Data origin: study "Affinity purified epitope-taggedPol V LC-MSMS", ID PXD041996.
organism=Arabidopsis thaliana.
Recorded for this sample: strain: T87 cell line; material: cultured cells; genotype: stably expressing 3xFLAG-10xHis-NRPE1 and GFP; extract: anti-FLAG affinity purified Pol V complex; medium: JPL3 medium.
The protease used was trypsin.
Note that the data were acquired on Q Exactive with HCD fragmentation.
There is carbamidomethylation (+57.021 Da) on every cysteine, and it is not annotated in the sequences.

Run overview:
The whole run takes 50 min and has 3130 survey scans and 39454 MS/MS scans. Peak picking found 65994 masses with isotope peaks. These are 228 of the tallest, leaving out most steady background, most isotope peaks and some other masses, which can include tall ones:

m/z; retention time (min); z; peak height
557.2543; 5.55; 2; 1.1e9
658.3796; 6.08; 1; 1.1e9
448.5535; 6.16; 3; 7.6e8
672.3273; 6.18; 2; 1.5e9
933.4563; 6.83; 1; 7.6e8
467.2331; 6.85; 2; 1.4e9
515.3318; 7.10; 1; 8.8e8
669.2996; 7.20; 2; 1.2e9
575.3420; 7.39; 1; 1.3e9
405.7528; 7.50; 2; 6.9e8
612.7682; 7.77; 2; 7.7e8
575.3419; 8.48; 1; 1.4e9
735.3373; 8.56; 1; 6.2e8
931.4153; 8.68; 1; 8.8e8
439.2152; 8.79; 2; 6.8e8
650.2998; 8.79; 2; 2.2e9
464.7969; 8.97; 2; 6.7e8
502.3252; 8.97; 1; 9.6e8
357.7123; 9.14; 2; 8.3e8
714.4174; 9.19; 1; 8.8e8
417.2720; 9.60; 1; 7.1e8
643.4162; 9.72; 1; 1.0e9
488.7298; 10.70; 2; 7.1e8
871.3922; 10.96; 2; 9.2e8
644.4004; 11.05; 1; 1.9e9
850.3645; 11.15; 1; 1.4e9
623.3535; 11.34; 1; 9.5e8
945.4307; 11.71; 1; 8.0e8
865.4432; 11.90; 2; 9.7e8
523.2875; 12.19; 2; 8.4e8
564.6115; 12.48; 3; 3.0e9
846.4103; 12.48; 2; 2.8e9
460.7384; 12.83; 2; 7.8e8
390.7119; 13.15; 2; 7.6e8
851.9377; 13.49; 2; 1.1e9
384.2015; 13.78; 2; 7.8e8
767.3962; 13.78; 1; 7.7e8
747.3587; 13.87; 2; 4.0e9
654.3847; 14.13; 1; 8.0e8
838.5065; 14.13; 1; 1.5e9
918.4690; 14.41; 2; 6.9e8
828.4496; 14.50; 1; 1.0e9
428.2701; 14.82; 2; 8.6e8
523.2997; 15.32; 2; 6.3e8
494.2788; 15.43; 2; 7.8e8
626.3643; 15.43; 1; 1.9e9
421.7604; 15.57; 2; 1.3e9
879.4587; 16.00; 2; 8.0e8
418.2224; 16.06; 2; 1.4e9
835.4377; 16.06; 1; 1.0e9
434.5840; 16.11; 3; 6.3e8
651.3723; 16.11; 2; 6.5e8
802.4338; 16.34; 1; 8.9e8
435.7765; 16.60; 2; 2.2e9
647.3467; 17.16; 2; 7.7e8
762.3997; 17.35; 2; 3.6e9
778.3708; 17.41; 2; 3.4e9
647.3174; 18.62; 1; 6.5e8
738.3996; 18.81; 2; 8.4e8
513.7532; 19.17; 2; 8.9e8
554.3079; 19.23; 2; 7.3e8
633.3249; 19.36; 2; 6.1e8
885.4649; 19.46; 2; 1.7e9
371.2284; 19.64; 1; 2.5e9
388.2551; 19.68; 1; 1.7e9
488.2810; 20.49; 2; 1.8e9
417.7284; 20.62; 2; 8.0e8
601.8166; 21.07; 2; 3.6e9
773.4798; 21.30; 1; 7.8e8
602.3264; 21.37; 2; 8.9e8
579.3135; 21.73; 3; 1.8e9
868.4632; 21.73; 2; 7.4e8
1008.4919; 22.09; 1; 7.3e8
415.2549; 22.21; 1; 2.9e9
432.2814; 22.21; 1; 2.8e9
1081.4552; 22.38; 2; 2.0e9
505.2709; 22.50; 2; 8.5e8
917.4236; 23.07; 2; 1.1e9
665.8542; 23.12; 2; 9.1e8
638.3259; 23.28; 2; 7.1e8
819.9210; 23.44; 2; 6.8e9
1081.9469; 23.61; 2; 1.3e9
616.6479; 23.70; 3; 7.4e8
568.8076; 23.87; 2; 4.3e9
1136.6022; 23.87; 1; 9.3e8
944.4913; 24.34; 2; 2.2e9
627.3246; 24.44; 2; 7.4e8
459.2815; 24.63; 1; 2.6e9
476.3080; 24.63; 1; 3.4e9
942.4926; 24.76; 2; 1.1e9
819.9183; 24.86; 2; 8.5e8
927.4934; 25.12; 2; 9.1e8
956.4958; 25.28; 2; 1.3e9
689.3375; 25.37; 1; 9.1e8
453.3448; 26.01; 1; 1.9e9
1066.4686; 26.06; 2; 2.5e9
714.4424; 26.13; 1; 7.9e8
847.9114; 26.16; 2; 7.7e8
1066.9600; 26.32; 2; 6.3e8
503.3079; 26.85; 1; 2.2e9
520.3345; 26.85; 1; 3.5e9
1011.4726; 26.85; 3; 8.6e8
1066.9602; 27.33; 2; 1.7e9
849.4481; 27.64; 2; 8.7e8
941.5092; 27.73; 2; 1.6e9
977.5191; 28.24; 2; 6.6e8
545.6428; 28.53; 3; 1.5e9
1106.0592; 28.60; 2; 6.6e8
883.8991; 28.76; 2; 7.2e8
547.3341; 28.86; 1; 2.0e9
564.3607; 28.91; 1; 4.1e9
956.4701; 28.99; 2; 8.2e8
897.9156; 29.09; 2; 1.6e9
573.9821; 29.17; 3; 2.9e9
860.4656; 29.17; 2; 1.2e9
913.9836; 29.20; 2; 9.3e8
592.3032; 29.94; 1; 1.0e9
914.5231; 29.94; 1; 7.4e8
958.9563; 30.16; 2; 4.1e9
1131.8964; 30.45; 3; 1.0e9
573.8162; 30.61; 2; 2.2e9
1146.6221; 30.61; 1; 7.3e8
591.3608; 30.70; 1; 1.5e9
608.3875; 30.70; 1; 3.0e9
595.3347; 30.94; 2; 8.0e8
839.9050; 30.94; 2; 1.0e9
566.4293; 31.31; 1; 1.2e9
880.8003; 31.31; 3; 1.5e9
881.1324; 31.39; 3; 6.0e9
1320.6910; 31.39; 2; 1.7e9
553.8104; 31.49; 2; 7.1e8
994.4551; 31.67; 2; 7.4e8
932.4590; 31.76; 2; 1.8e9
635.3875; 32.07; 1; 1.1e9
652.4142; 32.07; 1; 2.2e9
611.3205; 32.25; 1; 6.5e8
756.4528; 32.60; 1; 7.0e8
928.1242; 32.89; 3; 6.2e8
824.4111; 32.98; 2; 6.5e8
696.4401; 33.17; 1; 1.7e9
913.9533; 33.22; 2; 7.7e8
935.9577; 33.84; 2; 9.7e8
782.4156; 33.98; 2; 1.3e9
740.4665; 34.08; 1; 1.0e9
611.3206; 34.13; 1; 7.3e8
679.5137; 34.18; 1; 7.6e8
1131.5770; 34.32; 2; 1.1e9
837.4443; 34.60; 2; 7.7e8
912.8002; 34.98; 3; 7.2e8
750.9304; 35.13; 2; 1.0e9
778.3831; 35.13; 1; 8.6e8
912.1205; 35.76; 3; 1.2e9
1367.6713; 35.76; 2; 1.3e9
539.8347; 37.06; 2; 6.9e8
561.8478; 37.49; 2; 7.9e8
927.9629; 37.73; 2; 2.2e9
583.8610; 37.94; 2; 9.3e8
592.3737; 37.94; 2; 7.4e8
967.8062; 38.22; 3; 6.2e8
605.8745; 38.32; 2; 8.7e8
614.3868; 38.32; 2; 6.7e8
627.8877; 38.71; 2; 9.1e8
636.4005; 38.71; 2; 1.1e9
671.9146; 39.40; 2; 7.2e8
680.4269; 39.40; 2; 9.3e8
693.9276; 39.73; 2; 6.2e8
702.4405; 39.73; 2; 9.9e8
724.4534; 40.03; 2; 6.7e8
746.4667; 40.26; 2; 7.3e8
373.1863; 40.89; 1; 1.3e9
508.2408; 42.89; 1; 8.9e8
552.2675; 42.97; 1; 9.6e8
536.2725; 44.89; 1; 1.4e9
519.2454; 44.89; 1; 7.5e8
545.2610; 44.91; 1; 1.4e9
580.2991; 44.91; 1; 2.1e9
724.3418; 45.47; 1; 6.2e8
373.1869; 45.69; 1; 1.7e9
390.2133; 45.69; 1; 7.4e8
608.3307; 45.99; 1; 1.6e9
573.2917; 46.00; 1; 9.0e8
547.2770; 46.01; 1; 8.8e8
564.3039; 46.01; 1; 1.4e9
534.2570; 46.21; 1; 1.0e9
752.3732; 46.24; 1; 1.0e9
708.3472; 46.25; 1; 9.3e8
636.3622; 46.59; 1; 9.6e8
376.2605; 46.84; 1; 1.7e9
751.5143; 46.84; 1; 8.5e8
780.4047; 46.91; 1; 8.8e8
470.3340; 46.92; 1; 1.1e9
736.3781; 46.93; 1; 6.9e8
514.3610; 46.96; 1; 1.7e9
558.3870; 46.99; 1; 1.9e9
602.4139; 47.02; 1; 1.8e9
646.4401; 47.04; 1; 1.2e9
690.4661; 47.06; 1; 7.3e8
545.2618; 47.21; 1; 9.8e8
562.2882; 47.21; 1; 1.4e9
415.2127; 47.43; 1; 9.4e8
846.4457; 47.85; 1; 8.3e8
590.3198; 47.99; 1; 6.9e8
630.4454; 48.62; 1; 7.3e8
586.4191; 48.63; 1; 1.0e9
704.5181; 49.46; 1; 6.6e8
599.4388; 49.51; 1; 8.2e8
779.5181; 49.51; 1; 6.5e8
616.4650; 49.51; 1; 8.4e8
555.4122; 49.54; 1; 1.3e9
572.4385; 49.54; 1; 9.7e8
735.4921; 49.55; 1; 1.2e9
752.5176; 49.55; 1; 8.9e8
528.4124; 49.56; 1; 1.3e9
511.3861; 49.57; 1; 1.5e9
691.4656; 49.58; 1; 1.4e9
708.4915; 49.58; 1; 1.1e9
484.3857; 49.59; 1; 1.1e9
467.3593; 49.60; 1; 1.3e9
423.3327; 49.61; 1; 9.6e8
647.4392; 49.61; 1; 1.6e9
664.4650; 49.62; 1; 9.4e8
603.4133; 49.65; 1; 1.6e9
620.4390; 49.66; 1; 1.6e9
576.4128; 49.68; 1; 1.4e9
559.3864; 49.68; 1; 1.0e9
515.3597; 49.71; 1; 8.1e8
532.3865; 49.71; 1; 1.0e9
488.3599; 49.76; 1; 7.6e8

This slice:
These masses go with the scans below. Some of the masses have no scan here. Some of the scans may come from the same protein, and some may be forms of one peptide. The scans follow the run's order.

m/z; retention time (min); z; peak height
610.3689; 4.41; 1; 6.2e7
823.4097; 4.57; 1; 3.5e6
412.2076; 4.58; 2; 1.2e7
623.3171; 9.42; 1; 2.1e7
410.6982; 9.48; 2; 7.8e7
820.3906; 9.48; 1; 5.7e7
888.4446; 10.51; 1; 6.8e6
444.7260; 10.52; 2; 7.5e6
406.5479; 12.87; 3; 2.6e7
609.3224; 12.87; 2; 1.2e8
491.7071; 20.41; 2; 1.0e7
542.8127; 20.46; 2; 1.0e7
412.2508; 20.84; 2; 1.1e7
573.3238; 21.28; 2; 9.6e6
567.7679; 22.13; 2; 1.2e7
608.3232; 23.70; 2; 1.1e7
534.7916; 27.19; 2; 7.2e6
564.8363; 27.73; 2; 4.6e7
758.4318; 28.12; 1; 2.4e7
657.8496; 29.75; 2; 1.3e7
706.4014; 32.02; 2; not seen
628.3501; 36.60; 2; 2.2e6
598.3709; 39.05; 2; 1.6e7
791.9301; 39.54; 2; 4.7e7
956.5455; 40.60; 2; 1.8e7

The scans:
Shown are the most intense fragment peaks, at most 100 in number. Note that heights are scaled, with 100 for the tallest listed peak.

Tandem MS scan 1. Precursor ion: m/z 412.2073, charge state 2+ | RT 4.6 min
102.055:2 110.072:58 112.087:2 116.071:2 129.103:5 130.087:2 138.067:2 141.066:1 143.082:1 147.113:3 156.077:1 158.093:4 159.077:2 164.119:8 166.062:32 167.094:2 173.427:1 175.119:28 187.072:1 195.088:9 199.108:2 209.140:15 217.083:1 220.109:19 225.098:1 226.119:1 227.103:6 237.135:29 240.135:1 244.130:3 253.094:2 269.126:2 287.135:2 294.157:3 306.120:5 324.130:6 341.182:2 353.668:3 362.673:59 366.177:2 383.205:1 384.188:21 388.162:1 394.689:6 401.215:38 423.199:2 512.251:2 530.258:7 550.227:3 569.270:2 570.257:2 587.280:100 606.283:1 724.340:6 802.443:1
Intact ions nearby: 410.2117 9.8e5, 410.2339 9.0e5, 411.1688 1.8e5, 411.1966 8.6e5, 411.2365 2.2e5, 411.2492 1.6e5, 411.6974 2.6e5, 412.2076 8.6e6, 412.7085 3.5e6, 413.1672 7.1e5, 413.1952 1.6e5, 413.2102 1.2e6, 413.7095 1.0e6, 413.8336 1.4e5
Ion assignments:
immonium E 102.055
immonium H 110.072
immonium R-NH3 112.087
y1-NH3 158.093
internal GE-CO 159.077
internal HG-CO 167.094
y1 175.119
internal GE 187.072
internal HG 195.088
internal EP-CO 199.108
a2 209.140
internal EP 227.103
b2 237.135
y2-NH3 287.135
b3 294.157
internal HGE-H2O 306.120
internal HGE 324.130
y6-H2O++ 353.668
y6++ 362.673
y3-H2O 383.205
y3-NH3 384.188
y3 401.215
b4 423.199
y4-H2O 512.251
y4 530.258
y5-H2O 569.270
y5-NH3 570.257
y5 587.280
y6 724.340
Rank 1: VHGEPER, confident
Source protein: 5-methyltetrahydropteroyltriglutamate--homocysteine methyltransferase 1 (MS1, O50008) (or a close relative)

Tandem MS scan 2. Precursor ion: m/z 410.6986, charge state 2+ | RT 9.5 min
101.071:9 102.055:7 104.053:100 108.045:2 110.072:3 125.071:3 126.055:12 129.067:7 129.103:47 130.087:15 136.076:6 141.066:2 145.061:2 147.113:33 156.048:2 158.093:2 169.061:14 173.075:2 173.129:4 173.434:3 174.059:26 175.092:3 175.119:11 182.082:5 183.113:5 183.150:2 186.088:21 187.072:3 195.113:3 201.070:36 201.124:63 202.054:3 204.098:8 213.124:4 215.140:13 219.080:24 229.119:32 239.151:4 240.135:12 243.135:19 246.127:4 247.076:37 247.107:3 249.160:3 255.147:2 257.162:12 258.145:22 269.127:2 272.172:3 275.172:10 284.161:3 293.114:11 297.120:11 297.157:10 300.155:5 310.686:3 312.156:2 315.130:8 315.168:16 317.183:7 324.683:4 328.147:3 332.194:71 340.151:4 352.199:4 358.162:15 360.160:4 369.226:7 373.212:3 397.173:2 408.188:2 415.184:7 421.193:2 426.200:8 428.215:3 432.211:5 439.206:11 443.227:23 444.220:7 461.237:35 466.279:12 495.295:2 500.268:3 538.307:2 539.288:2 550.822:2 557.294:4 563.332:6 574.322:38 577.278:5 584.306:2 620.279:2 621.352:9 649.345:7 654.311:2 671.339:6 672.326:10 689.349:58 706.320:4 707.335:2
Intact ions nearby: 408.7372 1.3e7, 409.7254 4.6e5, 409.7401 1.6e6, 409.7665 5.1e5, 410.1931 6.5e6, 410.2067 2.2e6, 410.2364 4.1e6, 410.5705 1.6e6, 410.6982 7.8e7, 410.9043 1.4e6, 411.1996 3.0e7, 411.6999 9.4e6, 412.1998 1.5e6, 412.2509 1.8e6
Ion assignments:
immonium Q 101.071
immonium E 102.055
immonium M 104.053
y1-H2O 129.103
y1-NH3 130.087
y1 147.113
internal GQ-CO 158.093
internal EG-H2O 169.061
internal GQ 186.088
internal EG 187.072
internal DL-CO 201.124
internal LE-CO 215.140
a2 219.080
internal DL 229.119
internal LE 243.135
b2 247.076
y2-H2O 257.162
y2-NH3 258.145
y2 275.172
internal EGQ-H2O 297.120
internal LEG 300.155
internal EGQ 315.130
y3-NH3 315.168
y3 332.194
internal DLE-H2O 340.151
internal DLE 358.162
b3 360.160
internal DLEG 415.184
internal LEGQ 428.215
y4-H2O 443.227
y4 461.237
y5-NH3 557.294
y5 574.322
y6-H2O 671.339
y6-NH3 672.326
y6 689.349
Rank 1: MDLEGQK, confident
Source protein: 5-methyltetrahydropteroyltriglutamate--homocysteine methyltransferase 1 (MS1, O50008)

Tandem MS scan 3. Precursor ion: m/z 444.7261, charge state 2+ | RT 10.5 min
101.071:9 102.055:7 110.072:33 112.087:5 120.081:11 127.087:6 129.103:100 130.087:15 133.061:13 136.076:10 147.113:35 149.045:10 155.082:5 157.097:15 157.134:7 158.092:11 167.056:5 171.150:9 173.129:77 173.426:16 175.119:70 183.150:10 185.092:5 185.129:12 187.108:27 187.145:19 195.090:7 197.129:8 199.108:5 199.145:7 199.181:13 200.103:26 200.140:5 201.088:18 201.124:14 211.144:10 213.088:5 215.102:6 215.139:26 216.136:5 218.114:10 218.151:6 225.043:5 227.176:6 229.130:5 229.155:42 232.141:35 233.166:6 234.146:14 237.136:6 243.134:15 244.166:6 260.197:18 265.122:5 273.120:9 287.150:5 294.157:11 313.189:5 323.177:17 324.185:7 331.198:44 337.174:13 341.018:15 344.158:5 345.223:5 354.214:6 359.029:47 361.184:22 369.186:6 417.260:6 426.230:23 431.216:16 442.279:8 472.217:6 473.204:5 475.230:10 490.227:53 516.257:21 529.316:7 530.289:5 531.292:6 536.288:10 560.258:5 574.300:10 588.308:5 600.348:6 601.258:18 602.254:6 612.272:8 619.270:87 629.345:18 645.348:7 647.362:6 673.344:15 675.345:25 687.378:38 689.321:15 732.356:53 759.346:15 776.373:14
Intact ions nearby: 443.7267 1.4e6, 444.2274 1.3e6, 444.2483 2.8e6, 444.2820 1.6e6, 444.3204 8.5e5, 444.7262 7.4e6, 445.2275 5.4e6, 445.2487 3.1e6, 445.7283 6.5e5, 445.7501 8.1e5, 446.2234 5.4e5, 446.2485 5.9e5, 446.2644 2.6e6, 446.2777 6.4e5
Ion assignments:
immonium E 102.055
immonium R-NH3 112.087
a2 129.103
b2 157.097
y1-NH3 158.092
y1 175.119
y2-NH3 273.120
y3-NH3 344.158
y3 361.184
y4-H2O 472.217
y4-NH3 473.204
y4 490.227
y5-H2O 601.258
y5 619.270
y6 732.356
Rank 1: GVIEEADR, confident
Source protein: DUF7081 domain-containing protein (At3g22520, A0A5S9XF08)

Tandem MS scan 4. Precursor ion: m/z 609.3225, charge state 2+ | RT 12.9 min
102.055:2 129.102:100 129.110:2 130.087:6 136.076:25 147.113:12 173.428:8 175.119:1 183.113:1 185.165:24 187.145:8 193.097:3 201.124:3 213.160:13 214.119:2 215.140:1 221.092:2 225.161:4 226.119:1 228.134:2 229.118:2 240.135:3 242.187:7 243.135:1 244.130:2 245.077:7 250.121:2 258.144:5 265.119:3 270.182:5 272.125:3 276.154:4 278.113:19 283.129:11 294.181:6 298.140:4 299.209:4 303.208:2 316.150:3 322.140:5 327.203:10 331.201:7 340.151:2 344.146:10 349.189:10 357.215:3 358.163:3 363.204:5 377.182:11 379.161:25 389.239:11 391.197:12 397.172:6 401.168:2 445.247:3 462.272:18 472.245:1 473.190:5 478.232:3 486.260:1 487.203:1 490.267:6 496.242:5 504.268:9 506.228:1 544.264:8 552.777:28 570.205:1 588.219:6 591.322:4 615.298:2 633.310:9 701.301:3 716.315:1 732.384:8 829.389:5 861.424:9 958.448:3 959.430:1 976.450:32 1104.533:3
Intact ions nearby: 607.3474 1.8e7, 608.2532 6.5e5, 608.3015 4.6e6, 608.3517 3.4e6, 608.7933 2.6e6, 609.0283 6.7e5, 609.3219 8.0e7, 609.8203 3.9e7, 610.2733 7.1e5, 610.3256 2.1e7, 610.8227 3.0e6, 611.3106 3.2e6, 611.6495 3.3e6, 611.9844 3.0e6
Ion assignments:
immonium E 102.055
y1-H2O 129.102
y1-NH3 130.087
y1 147.113
b2-NH3 225.161
b2 242.187
y2-H2O 258.144
y2 276.154
internal EVE-H2O 340.151
internal DEV 344.146
b3 357.215
internal EVE 358.163
y3 389.239
internal DEVE 473.190
b4 486.260
internal EDLE 487.203
y4 504.268
y9-NH3++ 544.264
y9++ 552.777
y5-H2O 615.298
y5 633.310
y6 732.384
b7 829.389
y7 861.424
y8-H2O 958.448
y8-NH3 959.430
y8 976.450
y9 1104.533
Rank 1: IKDEVEDLEK, fairly confident
Source protein: 5-methyltetrahydropteroyltriglutamate--homocysteine methyltransferase 1 (MS1, O50008) (or a close relative)

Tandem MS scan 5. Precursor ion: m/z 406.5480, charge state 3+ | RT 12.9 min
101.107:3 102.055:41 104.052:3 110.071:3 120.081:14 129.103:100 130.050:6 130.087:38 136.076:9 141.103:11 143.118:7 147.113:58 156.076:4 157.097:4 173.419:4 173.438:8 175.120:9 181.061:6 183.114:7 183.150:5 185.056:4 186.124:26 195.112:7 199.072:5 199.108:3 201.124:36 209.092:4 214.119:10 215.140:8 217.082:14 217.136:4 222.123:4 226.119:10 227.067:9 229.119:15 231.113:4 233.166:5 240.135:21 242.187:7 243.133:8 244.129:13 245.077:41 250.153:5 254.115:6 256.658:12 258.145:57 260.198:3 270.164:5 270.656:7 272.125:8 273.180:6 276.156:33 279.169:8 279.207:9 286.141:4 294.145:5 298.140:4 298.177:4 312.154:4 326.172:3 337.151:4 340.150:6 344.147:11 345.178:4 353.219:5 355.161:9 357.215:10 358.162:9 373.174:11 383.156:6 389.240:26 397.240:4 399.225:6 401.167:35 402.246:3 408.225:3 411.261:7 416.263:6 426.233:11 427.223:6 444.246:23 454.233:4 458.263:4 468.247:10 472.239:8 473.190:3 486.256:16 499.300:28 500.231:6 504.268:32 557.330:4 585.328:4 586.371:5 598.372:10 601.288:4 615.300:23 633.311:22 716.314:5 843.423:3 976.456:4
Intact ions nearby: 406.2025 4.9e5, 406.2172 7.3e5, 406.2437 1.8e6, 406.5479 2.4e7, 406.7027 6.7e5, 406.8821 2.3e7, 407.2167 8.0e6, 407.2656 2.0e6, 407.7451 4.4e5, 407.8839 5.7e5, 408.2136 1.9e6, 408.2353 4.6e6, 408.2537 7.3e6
The same neutral mass as scan 4, at another charge and at about the same time. Recurring here: that scan's b3, b4, y1, y2, y3, y4, y5 and y8.
Ion assignments:
immonium K 101.107
immonium E 102.055
y1-H2O 129.103
y1-NH3 130.087
y1 147.113
b2 242.187
y2-H2O 258.145
y2 276.156
internal EVE-H2O 340.150
internal DEV 344.147
internal KDE-H2O 355.161
b3 357.215
internal EVE 358.162
internal KDE 373.174
y3 389.240
a4 458.263
b4-H2O 468.247
internal KDEV 472.239
internal DEVE 473.190
b4 486.256
y4 504.268
a5 557.330
b5 585.328
y5-H2O 615.300
y5 633.311
y8 976.456
Rank 1: IKDEVEDLEK, confident
Source protein: 5-methyltetrahydropteroyltriglutamate--homocysteine methyltransferase 1 (MS1, O50008) (or a close relative)

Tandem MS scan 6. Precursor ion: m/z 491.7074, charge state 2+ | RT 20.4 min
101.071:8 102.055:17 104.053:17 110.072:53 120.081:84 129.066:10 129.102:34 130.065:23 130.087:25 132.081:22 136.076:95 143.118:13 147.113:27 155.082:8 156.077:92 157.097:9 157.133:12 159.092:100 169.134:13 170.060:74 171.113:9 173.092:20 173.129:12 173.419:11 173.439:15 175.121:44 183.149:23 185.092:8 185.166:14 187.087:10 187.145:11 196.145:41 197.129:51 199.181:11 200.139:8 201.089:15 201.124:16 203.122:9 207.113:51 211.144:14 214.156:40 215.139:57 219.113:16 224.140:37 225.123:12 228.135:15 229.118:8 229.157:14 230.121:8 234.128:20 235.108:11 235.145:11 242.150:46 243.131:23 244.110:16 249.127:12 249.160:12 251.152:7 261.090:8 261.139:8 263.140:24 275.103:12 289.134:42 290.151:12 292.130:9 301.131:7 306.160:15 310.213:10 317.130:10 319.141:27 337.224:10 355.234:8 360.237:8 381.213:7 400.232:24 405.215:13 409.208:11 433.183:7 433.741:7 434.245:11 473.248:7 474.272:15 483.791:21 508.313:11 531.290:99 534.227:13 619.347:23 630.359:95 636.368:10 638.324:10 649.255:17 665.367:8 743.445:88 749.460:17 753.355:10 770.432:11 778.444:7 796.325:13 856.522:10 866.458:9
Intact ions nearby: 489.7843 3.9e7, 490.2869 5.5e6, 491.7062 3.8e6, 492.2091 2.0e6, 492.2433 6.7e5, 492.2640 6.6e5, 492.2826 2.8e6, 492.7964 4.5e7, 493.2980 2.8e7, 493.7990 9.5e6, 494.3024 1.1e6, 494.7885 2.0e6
Ion assignments:
immonium H 110.072
immonium F 120.081
immonium Y 136.076
y1 156.077
immonium W 159.092
y2-H2O 301.131
a2 306.160
y2 319.141
y3 433.183
y4 534.227
y5 649.255
y6 796.325
Rank 1: WFDTNYH, fairly confident
Source protein: 5-methyltetrahydropteroyltriglutamate--homocysteine methyltransferase 1 (MS1, O50008) (or a close relative)

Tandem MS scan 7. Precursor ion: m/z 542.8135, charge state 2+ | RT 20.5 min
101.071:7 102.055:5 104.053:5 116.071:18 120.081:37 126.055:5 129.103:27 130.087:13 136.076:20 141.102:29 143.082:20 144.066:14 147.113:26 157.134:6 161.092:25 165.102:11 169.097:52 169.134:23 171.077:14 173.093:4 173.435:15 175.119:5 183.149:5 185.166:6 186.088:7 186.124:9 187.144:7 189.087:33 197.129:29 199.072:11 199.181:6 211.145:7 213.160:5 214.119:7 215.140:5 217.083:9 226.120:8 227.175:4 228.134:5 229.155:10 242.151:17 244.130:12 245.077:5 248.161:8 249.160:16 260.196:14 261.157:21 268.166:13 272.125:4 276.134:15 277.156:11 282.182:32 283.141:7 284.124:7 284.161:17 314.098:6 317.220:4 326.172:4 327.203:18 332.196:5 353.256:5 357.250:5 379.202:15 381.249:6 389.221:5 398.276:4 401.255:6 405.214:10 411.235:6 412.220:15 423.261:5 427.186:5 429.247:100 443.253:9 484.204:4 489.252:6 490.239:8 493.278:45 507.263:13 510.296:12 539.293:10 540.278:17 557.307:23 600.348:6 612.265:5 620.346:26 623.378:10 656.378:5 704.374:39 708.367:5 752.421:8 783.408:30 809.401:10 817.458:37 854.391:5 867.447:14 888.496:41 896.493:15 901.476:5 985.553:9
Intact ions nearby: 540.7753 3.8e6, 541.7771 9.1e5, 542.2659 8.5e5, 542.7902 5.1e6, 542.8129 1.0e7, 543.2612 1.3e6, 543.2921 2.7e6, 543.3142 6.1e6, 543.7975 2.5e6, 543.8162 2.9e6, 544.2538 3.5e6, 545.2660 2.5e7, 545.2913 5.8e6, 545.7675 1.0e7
Ion assignments:
immonium Q 101.071
immonium F 120.081
y1-H2O 129.103
y1-NH3 130.087
y1 147.113
a2 169.134
b2 197.129
y2-NH3 244.130
y2 261.157
b3 268.166
internal PAL 282.182
internal PAN 283.141
y3 332.196
a4 353.256
b4 381.249
internal LFQ 389.221
y4-H2O 411.235
y4-NH3 412.220
y4 429.247
y9++ 493.278
y5-NH3 540.278
y5 557.307
b6 656.378
y6 704.374
y7 817.458
y8 888.496
y9 985.553
Rank 1: VPALFQPANK, confident
Source protein: DUF7081 domain-containing protein (At3g22520, A0A5S9XF08)

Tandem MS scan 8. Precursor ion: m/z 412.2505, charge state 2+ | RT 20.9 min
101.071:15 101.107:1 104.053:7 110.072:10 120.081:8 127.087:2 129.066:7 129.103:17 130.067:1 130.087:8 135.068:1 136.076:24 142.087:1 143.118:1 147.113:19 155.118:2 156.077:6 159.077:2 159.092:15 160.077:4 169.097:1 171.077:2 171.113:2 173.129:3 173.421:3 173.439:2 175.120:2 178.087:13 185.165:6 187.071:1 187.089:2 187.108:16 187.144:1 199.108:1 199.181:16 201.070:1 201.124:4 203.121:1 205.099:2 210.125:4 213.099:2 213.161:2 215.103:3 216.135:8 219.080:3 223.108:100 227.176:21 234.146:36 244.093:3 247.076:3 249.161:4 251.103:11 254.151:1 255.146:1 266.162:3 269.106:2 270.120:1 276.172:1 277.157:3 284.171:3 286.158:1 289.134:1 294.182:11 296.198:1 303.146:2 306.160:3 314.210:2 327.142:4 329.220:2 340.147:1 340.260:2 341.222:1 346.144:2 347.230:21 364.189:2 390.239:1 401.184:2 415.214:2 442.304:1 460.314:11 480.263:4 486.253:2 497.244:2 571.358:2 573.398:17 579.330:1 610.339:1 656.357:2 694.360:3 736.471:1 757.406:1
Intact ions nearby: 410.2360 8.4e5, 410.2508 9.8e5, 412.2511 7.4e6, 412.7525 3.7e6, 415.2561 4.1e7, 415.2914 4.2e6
Ion assignments:
immonium K 101.107
y1-H2O 129.103
y1-NH3 130.087
immonium Y 136.076
y1 147.113
internal LS-CO 173.129
internal LL-CO 199.181
internal LS 201.124
y2-H2O 216.135
a2 223.108
internal LL 227.176
y2 234.146
internal YL-CO 249.161
b2 251.103
internal YL 277.157
internal LLS-H2O 296.198
internal LLS 314.210
y3-H2O 329.220
internal LLL 340.260
y3 347.230
b3 364.189
internal YLL 390.239
y4-H2O 442.304
y4 460.314
y5 573.398
Rank 1: SYLLLSK, confident
Source protein: 5-methyltetrahydropteroyltriglutamate--homocysteine methyltransferase 1 (MS1, O50008) (or a close relative)

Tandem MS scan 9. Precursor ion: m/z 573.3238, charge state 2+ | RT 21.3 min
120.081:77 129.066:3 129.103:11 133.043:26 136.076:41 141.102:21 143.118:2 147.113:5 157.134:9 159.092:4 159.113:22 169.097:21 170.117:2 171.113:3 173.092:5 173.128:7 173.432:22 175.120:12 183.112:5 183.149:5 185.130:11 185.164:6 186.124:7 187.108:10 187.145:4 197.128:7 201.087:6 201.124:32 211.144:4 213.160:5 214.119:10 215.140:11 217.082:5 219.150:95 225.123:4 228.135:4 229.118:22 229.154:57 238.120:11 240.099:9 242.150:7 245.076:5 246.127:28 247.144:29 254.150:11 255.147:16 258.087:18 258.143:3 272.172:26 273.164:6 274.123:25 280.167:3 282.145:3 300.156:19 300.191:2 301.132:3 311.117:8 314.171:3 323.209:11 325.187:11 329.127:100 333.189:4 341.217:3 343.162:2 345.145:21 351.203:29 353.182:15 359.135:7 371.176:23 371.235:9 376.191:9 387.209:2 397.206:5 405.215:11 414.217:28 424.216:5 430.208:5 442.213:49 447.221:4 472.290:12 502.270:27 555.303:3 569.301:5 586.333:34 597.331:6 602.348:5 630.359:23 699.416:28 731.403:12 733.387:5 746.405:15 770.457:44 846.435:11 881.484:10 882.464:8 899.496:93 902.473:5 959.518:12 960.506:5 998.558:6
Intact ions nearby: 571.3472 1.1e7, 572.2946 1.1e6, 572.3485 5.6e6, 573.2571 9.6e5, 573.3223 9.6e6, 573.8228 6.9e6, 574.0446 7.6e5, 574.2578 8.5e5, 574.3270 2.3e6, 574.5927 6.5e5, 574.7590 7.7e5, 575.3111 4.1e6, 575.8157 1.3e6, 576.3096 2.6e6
Ion assignments:
immonium F 120.081
y1 175.120
a2 219.150
b2 247.144
y2-NH3 255.147
y2 272.172
internal VEA-H2O 282.145
internal VEA 300.156
internal EAL 314.171
y3 371.235
b3 376.191
b4 447.221
y4 472.290
y5-NH3 569.301
y5 586.333
y6 699.416
y7 770.457
y8-H2O 881.484
y8-NH3 882.464
y8 899.496
y9 998.558
Rank 1: FVEALNTVPR, confident
Source protein: hypothetical protein (AT9943_LOCUS23038, A0A7G2FJQ5)

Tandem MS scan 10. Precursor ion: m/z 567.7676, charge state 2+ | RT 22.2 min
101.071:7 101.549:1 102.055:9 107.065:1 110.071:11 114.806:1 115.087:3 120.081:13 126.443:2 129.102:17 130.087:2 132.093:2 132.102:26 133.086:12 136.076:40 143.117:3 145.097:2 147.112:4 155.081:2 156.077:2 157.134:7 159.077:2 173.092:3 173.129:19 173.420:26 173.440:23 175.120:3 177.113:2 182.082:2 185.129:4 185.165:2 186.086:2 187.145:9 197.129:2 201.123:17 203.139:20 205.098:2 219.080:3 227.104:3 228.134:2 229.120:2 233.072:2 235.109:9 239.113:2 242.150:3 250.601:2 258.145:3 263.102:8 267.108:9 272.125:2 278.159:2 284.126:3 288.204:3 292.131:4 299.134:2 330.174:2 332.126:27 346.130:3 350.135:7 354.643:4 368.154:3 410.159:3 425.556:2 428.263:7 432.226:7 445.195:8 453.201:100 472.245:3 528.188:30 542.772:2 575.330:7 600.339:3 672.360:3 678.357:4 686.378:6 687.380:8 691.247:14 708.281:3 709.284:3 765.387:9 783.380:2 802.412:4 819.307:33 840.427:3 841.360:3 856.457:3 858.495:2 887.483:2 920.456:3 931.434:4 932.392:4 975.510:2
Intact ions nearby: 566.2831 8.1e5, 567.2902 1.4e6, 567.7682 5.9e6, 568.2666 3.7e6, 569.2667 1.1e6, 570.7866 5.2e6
Ion assignments:
immonium Q 101.071
immonium E 102.055
immonium H 110.071
y1 132.102
immonium Y 136.076
y2-H2O 185.129
y2 203.139
a2 239.113
b2 267.108
b5++ 346.130
b3 368.154
b6++ 410.159
b4 528.188
b5 691.247
b6 819.307
b7 932.392
Rank 1: HETCYQIAL, confident
Source protein: 5-methyltetrahydropteroyltriglutamate--homocysteine methyltransferase 1 (MS1, O50008) (or a close relative)

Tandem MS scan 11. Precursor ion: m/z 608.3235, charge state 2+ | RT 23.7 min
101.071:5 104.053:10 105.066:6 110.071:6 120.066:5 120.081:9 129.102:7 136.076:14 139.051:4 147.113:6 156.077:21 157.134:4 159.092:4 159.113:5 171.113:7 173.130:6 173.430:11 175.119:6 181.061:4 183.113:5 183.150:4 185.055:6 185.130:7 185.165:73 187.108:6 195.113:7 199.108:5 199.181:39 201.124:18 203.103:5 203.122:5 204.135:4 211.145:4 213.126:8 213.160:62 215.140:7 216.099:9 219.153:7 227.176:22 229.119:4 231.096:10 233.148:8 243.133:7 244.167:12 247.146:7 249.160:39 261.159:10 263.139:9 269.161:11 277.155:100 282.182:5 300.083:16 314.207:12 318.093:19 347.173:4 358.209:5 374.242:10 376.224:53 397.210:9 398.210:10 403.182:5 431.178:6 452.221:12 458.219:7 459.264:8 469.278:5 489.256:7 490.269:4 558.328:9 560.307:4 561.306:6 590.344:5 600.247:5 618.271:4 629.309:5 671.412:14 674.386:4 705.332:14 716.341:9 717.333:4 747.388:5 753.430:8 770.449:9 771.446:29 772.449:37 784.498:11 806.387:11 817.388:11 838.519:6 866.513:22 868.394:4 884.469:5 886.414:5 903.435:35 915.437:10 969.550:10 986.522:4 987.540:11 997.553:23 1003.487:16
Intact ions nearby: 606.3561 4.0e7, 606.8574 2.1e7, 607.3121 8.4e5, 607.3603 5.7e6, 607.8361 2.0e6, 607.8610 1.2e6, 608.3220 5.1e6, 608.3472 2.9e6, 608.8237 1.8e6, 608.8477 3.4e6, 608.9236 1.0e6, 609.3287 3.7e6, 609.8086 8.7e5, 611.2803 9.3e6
Ion assignments:
immonium H 110.071
y1 156.077
a2 185.165
b2 213.160
y2 269.161
y4 469.278
y5 629.309
y6 716.341
y7 817.388
y8-H2O 886.414
y9 1003.487
Rank 1: LVVSTSCSLLH, confident
Source protein: 5-methyltetrahydropteroyltriglutamate--homocysteine methyltransferase 1 (MS1, O50008) (or a close relative)

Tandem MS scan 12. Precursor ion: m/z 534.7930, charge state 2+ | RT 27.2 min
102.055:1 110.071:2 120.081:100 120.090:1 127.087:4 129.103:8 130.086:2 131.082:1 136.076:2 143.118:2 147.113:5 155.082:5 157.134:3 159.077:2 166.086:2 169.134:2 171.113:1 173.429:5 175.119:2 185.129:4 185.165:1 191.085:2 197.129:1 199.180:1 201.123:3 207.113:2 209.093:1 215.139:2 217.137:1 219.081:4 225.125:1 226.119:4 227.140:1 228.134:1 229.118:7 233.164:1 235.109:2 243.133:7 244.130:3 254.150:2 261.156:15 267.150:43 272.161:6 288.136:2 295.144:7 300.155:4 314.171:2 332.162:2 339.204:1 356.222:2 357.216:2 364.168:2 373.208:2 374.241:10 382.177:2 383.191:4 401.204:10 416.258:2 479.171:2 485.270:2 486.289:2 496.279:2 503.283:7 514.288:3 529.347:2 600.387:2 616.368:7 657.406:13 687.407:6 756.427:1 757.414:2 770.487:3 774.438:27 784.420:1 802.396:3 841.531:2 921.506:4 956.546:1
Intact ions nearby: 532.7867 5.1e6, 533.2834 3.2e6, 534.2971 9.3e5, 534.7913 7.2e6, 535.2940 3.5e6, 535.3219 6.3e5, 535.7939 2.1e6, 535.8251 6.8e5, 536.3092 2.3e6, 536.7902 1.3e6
Ion assignments:
immonium E 102.055
immonium F 120.081
y1-H2O 129.103
y1-NH3 130.086
internal SA-CO 131.082
y1 147.113
internal AL-CO 157.134
internal SA 159.077
internal AL 185.129
internal FS-CO 207.113
internal LE-CO 215.139
internal LE-H2O 225.125
internal LN 228.134
internal FS 235.109
internal LE 243.133
y2-NH3 244.130
internal SAL-H2O 254.150
y2 261.156
a2 267.150
internal SAL 272.161
b2 295.144
internal ALE 314.171
internal LEL 356.222
y3-NH3 357.216
b3-H2O 364.168
y3 374.241
b3 382.177
internal SALE 401.204
y4-H2O 485.270
y4 503.283
y5 616.368
y6 687.407
y7-H2O 756.427
y7-NH3 757.414
y7 774.438
y8 921.506
Rank 1: FFSALELNK, confident
Source protein: DUF7081 domain-containing protein (At3g22520, A0A5S9XF08)

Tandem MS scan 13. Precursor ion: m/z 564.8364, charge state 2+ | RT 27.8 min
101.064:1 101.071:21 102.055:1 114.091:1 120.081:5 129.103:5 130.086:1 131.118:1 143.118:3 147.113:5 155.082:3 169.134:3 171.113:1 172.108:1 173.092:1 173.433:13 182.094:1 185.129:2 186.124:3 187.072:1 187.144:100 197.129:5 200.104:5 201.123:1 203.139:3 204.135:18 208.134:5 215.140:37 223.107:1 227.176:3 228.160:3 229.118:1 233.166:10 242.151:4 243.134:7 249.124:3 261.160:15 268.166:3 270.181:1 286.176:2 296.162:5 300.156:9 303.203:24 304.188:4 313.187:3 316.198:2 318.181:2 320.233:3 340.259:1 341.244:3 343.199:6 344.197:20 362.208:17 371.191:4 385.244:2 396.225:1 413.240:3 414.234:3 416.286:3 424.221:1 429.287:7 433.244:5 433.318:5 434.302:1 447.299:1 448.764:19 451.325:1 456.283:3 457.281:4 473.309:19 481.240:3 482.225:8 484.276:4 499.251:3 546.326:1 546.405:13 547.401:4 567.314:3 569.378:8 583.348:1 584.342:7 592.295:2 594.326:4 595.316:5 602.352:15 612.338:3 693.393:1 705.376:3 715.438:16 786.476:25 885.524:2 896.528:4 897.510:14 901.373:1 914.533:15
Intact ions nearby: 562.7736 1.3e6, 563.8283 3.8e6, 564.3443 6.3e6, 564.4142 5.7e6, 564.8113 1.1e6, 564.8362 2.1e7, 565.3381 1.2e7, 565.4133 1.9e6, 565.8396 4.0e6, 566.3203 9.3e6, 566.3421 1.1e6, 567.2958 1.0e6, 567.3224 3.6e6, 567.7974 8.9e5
Ion assignments:
immonium Q 101.071
immonium E 102.055
y1-H2O 129.103
y1-NH3 130.086
internal GI-CO 143.118
y1 147.113
internal GI 171.113
internal QA-CO 172.108
internal AL 185.129
y2-H2O 186.124
internal EG 187.072
a2 187.144
b2-H2O 197.129
internal QA 200.104
y2 204.135
b2 215.140
internal LQ 242.151
internal LE 243.134
internal GIV 270.181
y3-NH3 286.176
internal LEG 300.156
y3 303.203
internal LQA 313.187
b3 343.199
internal ALEG 371.191
b4-H2O 396.225
internal LEGI 413.240
b4 414.234
y4 416.286
y9-H2O++ 448.764
y5-NH3 456.283
y5 473.309
y6-H2O 584.342
y6 602.352
y7 715.438
y8 786.476
y9-H2O 896.528
y9-NH3 897.510
y9 914.533
Rank 1: TLQALEGIVGK, confident
Source protein: 5-methyltetrahydropteroyltriglutamate--homocysteine methyltransferase 1 (MS1, O50008)

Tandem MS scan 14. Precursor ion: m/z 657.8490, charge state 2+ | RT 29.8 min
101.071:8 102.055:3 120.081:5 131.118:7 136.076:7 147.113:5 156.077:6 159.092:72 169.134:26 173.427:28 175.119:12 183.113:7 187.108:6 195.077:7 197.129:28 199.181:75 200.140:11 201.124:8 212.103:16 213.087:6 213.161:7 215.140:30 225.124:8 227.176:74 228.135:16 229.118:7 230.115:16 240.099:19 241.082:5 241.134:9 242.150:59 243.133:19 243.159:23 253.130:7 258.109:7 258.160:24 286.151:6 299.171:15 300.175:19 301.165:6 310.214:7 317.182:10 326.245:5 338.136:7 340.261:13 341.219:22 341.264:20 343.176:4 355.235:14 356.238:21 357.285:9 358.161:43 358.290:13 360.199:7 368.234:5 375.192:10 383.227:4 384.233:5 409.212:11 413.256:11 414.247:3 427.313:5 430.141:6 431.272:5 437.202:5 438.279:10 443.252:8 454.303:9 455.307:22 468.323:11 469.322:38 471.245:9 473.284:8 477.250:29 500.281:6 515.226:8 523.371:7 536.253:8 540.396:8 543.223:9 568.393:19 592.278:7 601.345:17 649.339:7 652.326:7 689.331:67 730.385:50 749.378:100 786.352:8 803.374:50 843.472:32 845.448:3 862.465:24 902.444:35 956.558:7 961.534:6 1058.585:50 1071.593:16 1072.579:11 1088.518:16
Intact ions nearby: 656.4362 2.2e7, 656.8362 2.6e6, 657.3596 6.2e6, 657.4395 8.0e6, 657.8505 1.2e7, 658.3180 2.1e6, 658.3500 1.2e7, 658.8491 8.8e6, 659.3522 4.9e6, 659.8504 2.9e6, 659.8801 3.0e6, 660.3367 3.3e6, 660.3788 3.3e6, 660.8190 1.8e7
Ion assignments:
y1 147.113
immonium W 159.092
a2 199.181
b2 227.176
b3 413.256
internal PDCG 430.141
y4 477.250
y9-NH3++ 536.253
internal PDCGL 543.223
y5 592.278
parent-NH3++ 649.339
y6 689.331
y7-NH3 786.352
y7 803.374
y8 902.444
y9 1088.518
Rank 1: ILWVNPDCGLK, confident
Source protein: 5-methyltetrahydropteroyltriglutamate--homocysteine methyltransferase 1 (MS1, O50008) (or a close relative)

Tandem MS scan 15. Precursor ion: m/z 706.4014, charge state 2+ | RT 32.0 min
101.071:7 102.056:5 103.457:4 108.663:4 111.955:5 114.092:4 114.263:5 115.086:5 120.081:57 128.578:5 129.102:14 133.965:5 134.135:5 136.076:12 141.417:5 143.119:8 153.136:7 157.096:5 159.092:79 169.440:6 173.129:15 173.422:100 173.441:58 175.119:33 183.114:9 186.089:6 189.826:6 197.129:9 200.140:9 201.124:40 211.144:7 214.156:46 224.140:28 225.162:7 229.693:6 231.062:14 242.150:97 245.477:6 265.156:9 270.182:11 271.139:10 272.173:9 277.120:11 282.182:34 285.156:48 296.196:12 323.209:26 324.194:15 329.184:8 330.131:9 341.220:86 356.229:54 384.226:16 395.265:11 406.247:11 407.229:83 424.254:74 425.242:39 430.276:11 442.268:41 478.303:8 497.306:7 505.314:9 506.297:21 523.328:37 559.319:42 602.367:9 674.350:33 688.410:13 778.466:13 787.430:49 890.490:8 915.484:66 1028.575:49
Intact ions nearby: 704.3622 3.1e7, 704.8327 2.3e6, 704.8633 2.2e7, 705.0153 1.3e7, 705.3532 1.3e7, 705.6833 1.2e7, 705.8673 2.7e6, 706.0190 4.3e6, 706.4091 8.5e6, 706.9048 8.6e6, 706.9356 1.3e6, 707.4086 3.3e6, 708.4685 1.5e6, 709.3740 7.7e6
Ion assignments:
immonium Q 101.071
immonium E 102.056
y1 175.119
a3 200.140
internal IGV 270.182
b4 285.156
internal VIQ 341.220
a5 356.229
b5 384.226
y4 430.276
b6 497.306
y5 559.319
y6 674.350
y7 787.430
y8 915.484
y9 1028.575
Rank 1: GGIGVIQIDEAALR, confident
Source protein: 5-methyltetrahydropteroyltriglutamate--homocysteine methyltransferase 1 (MS1, O50008) (or a close relative)

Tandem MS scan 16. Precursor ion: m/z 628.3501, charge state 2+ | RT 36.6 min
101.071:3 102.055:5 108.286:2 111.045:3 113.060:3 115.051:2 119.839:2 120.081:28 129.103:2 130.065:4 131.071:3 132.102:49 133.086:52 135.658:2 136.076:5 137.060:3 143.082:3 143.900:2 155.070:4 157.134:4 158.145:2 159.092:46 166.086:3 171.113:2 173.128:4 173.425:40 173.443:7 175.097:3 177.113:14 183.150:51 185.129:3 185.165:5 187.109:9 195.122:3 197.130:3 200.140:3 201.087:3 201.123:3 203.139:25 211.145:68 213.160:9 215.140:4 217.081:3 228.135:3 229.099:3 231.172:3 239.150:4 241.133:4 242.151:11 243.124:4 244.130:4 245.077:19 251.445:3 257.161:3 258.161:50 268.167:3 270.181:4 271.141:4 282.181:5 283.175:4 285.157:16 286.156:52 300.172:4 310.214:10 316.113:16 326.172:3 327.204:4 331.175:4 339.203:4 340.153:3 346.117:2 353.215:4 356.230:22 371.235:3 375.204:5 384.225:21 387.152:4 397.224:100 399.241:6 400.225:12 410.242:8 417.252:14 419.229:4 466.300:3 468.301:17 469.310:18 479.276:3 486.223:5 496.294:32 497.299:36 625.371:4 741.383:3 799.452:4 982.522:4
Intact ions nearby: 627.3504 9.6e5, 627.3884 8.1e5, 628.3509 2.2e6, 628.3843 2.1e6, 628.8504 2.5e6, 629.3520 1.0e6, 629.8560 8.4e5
Ion assignments:
immonium Q 101.071
immonium E 102.055
b2 115.051
y1 132.102
y2-H2O 185.129
a3 200.140
y2 203.139
b3 228.135
a4 257.161
b4 285.157
a5 356.230
b5 384.225
b7 625.371
y7-H2O 741.383
b10 982.522
Rank 1: GGIGVIQIDEAAL, fairly confident
Source protein: 5-methyltetrahydropteroyltriglutamate--homocysteine methyltransferase 1 (MS1, O50008) (or a close relative)

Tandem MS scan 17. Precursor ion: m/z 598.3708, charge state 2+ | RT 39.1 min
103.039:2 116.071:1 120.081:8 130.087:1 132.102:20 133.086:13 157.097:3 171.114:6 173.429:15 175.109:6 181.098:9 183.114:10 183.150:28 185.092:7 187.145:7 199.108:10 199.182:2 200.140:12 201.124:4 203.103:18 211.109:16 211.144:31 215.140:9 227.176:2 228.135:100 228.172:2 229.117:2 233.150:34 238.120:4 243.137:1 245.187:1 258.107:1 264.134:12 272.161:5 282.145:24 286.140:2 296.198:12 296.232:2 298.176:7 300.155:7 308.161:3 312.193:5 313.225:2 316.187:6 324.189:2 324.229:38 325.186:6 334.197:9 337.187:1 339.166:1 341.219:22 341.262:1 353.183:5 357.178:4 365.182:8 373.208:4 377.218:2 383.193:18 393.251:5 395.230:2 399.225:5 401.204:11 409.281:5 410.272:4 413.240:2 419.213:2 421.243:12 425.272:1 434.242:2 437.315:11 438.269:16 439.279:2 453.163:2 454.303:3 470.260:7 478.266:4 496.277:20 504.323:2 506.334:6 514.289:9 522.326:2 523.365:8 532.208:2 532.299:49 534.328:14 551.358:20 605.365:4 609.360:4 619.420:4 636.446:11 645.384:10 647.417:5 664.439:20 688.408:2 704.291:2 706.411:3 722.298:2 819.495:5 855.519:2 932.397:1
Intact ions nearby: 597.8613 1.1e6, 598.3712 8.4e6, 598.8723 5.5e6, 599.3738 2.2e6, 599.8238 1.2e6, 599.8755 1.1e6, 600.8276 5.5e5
Ion assignments:
y1 132.102
internal PT-CO 171.114
internal TT-CO 175.109
internal PT-H2O 181.098
internal LP-CO 183.150
internal TT-H2O 185.092
internal PT 199.108
internal IL-CO 199.182
a2 200.140
internal TT 203.103
b2-NH3 211.109
internal LP 211.144
y2-H2O 215.140
internal IL 227.176
b2 228.135
y2 233.150
internal PTT-H2O 282.145
internal PTT 300.155
internal LPT 312.193
a3 313.225
y3-H2O 316.187
b3-NH3 324.189
internal LPI 324.229
internal NLP 325.186
y3 334.197
b3 341.219
internal PTTT 401.204
internal LPTT 413.240
b4-NH3 421.243
internal LPIL 437.315
b4 438.269
y5-H2O 514.289
internal PILPT 522.326
y5 532.299
b5-NH3 534.328
b5 551.358
a6 636.446
y6 645.384
b6-NH3 647.417
b6 664.439
y8 855.519
Rank 1: LNLPILPTTTI, confident
Source protein: 5-methyltetrahydropteroyltriglutamate--homocysteine methyltransferase 1 (MS1, O50008) (or a close relative)

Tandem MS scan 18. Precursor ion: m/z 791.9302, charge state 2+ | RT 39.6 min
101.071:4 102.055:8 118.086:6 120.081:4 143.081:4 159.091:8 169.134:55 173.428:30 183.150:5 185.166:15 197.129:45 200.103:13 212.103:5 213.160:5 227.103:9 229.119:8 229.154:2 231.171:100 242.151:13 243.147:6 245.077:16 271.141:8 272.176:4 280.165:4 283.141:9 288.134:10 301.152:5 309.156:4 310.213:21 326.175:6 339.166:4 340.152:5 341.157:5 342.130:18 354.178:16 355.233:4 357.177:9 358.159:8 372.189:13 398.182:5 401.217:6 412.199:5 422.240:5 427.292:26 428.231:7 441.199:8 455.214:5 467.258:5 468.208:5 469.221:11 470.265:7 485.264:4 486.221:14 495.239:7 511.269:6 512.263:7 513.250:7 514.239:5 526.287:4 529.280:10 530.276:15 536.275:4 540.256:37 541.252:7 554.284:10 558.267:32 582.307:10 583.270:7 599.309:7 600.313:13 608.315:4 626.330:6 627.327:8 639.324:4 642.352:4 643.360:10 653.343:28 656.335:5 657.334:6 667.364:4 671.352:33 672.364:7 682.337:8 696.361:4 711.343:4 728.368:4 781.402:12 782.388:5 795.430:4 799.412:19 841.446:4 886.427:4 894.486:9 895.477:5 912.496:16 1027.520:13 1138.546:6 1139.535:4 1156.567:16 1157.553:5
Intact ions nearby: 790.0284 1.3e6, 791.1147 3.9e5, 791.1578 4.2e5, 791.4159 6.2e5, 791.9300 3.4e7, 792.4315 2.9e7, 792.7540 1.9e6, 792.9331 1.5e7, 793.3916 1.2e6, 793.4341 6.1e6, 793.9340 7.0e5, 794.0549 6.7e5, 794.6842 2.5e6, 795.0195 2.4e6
Ion assignments:
immonium Q 101.071
immonium E 102.055
y1 118.086
b2 143.081
immonium W 159.091
b3 200.103
y2-H2O 213.160
y2 231.171
a4 243.147
b4 271.141
internal AGAT 301.152
internal PVL 310.213
internal LDE-H2O 340.152
internal DEP 342.130
b5-H2O 354.178
internal IQL 355.233
internal QLD 357.177
internal LDE 358.159
b5 372.189
internal TWI 401.217
y4 427.292
internal WIQ 428.231
internal DEPV 441.199
internal LDEP 455.214
internal IQLD 470.265
internal QLDE 486.221
internal TWIQ 529.280
a6 530.276
b6-H2O 540.256
b6 558.267
a7 643.360
b7-H2O 653.343
b7 671.352
b8-H2O 781.402
b8-NH3 782.388
b8 799.412
b9-H2O 894.486
b9-NH3 895.477
b9 912.496
b10 1027.520
b11-H2O 1138.546
b11-NH3 1139.535
b11 1156.567
Rank 1: AAGATWIQLDEPVLV, confident
Source protein: 5-methyltetrahydropteroyltriglutamate--homocysteine methyltransferase 1 (MS1, O50008)

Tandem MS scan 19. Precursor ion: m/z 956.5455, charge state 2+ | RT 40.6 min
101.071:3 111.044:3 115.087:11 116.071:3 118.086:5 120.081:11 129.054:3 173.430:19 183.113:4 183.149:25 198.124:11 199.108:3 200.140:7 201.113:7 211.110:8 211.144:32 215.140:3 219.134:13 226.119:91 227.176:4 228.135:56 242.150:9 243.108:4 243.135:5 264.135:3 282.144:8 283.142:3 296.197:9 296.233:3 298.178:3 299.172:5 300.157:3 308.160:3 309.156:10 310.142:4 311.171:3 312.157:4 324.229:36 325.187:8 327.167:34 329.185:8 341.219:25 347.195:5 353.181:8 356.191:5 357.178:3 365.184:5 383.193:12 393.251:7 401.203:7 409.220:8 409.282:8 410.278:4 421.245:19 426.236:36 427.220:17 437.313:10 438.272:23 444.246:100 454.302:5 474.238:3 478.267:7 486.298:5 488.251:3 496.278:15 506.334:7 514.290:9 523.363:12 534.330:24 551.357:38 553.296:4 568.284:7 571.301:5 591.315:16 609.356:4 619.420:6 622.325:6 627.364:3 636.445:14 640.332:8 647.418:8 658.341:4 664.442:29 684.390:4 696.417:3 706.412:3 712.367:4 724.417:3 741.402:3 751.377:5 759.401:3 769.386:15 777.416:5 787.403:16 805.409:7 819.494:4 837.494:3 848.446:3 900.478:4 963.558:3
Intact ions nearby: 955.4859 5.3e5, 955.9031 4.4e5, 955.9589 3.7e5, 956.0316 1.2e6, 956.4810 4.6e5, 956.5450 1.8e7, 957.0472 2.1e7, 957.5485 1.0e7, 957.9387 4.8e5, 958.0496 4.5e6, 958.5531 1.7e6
Against scan 17, this peptide measures about 716.35 Da heavier. Shared peaks include scan 17's b2, b3, b4, b5 and b6. Shifted by that mass: scan 17's y1 to 848.446 (y8 here).
Ion assignments:
immonium Q 101.071
y1 118.086
immonium F 120.081
internal LP-CO 183.149
internal PQ-CO 198.124
internal PT 199.108
a2 200.140
b2-NH3 211.110
internal LP 211.144
internal TI 215.140
y2 219.134
internal PQ 226.119
internal IL 227.176
b2 228.135
internal PTT-H2O 282.144
internal PTT 300.157
internal PQT-H2O 309.156
internal LPI 324.229
internal NLP 325.187
internal PQT 327.167
y3-H2O 329.185
b3 341.219
y3 347.195
internal PTTT 401.203
a4 410.278
b4-NH3 421.245
y4-H2O 426.236
y4-NH3 427.220
internal LPIL 437.313
b4 438.272
y4 444.246
internal FPQT 474.238
internal PTTTI 514.290
a5 523.363
b5-NH3 534.330
b5 551.357
y5 591.315
a6 636.445
b6-NH3 647.418
b6 664.442
y8 848.446
Rank 1: LNLPILPTTTIGSFPQTV, confident
Source protein: 5-methyltetrahydropteroyltriglutamate--homocysteine methyltransferase 1 (MS1, O50008) (or a close relative)

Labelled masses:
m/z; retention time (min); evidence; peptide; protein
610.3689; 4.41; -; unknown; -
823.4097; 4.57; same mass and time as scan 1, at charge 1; VHGEPER; MS1 (or a close relative)
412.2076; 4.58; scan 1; VHGEPER; MS1 (or a close relative)
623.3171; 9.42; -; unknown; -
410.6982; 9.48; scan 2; MDLEGQK; MS1
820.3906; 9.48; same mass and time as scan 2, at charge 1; MDLEGQK; MS1
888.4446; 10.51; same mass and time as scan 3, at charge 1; GVIEEADR; DUF7081 domain-containing protein (A0A5S9XF08)
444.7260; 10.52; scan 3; GVIEEADR; DUF7081 domain-containing protein (A0A5S9XF08)
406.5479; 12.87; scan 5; IKDEVEDLEK; MS1 (or a close relative)
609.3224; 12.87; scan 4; IKDEVEDLEK; MS1 (or a close relative)
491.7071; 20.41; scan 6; WFDTNYH; MS1 (or a close relative)
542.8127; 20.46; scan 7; VPALFQPANK; DUF7081 domain-containing protein (A0A5S9XF08)
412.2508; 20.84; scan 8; SYLLLSK; MS1 (or a close relative)
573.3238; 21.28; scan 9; FVEALNTVPR; hypothetical protein (A0A7G2FJQ5)
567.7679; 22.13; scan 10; HETCYQIAL; MS1 (or a close relative)
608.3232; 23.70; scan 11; LVVSTSCSLLH; MS1 (or a close relative)
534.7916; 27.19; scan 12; FFSALELNK; DUF7081 domain-containing protein (A0A5S9XF08)
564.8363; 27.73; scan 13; TLQALEGIVGK; MS1
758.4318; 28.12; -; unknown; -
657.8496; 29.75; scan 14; ILWVNPDCGLK; MS1 (or a close relative)
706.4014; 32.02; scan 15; GGIGVIQIDEAALR; MS1 (or a close relative)
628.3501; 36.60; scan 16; GGIGVIQIDEAAL; MS1 (or a close relative)
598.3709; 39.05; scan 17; LNLPILPTTTI; MS1 (or a close relative)
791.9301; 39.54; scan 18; AAGATWIQLDEPVLV; MS1
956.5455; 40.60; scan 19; LNLPILPTTTIGSFPQTV; MS1 (or a close relative)

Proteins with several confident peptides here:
- Scans 1, 2, 4, 5, 6, 8, 10, 11, 13, 14, 15, 16, 17, 18 and 19: 14 peptides of 5-methyltetrahydropteroyltriglutamate--homocysteine methyltransferase 1 (MS1, O50008). These scans cover residues 112-118, 160-166, 197-218, 309-319, 322-332, 427-444, 487-493, 577-585, 587-610 and 726-736 of its 765 residues. 11 of the peptides could also come from a close relative.
- Scans 3, 7 and 12: 3 peptides of DUF7081 domain-containing protein (At3g22520, A0A5S9XF08). These scans cover residues 192-201 and 468-484 of its 600 residues.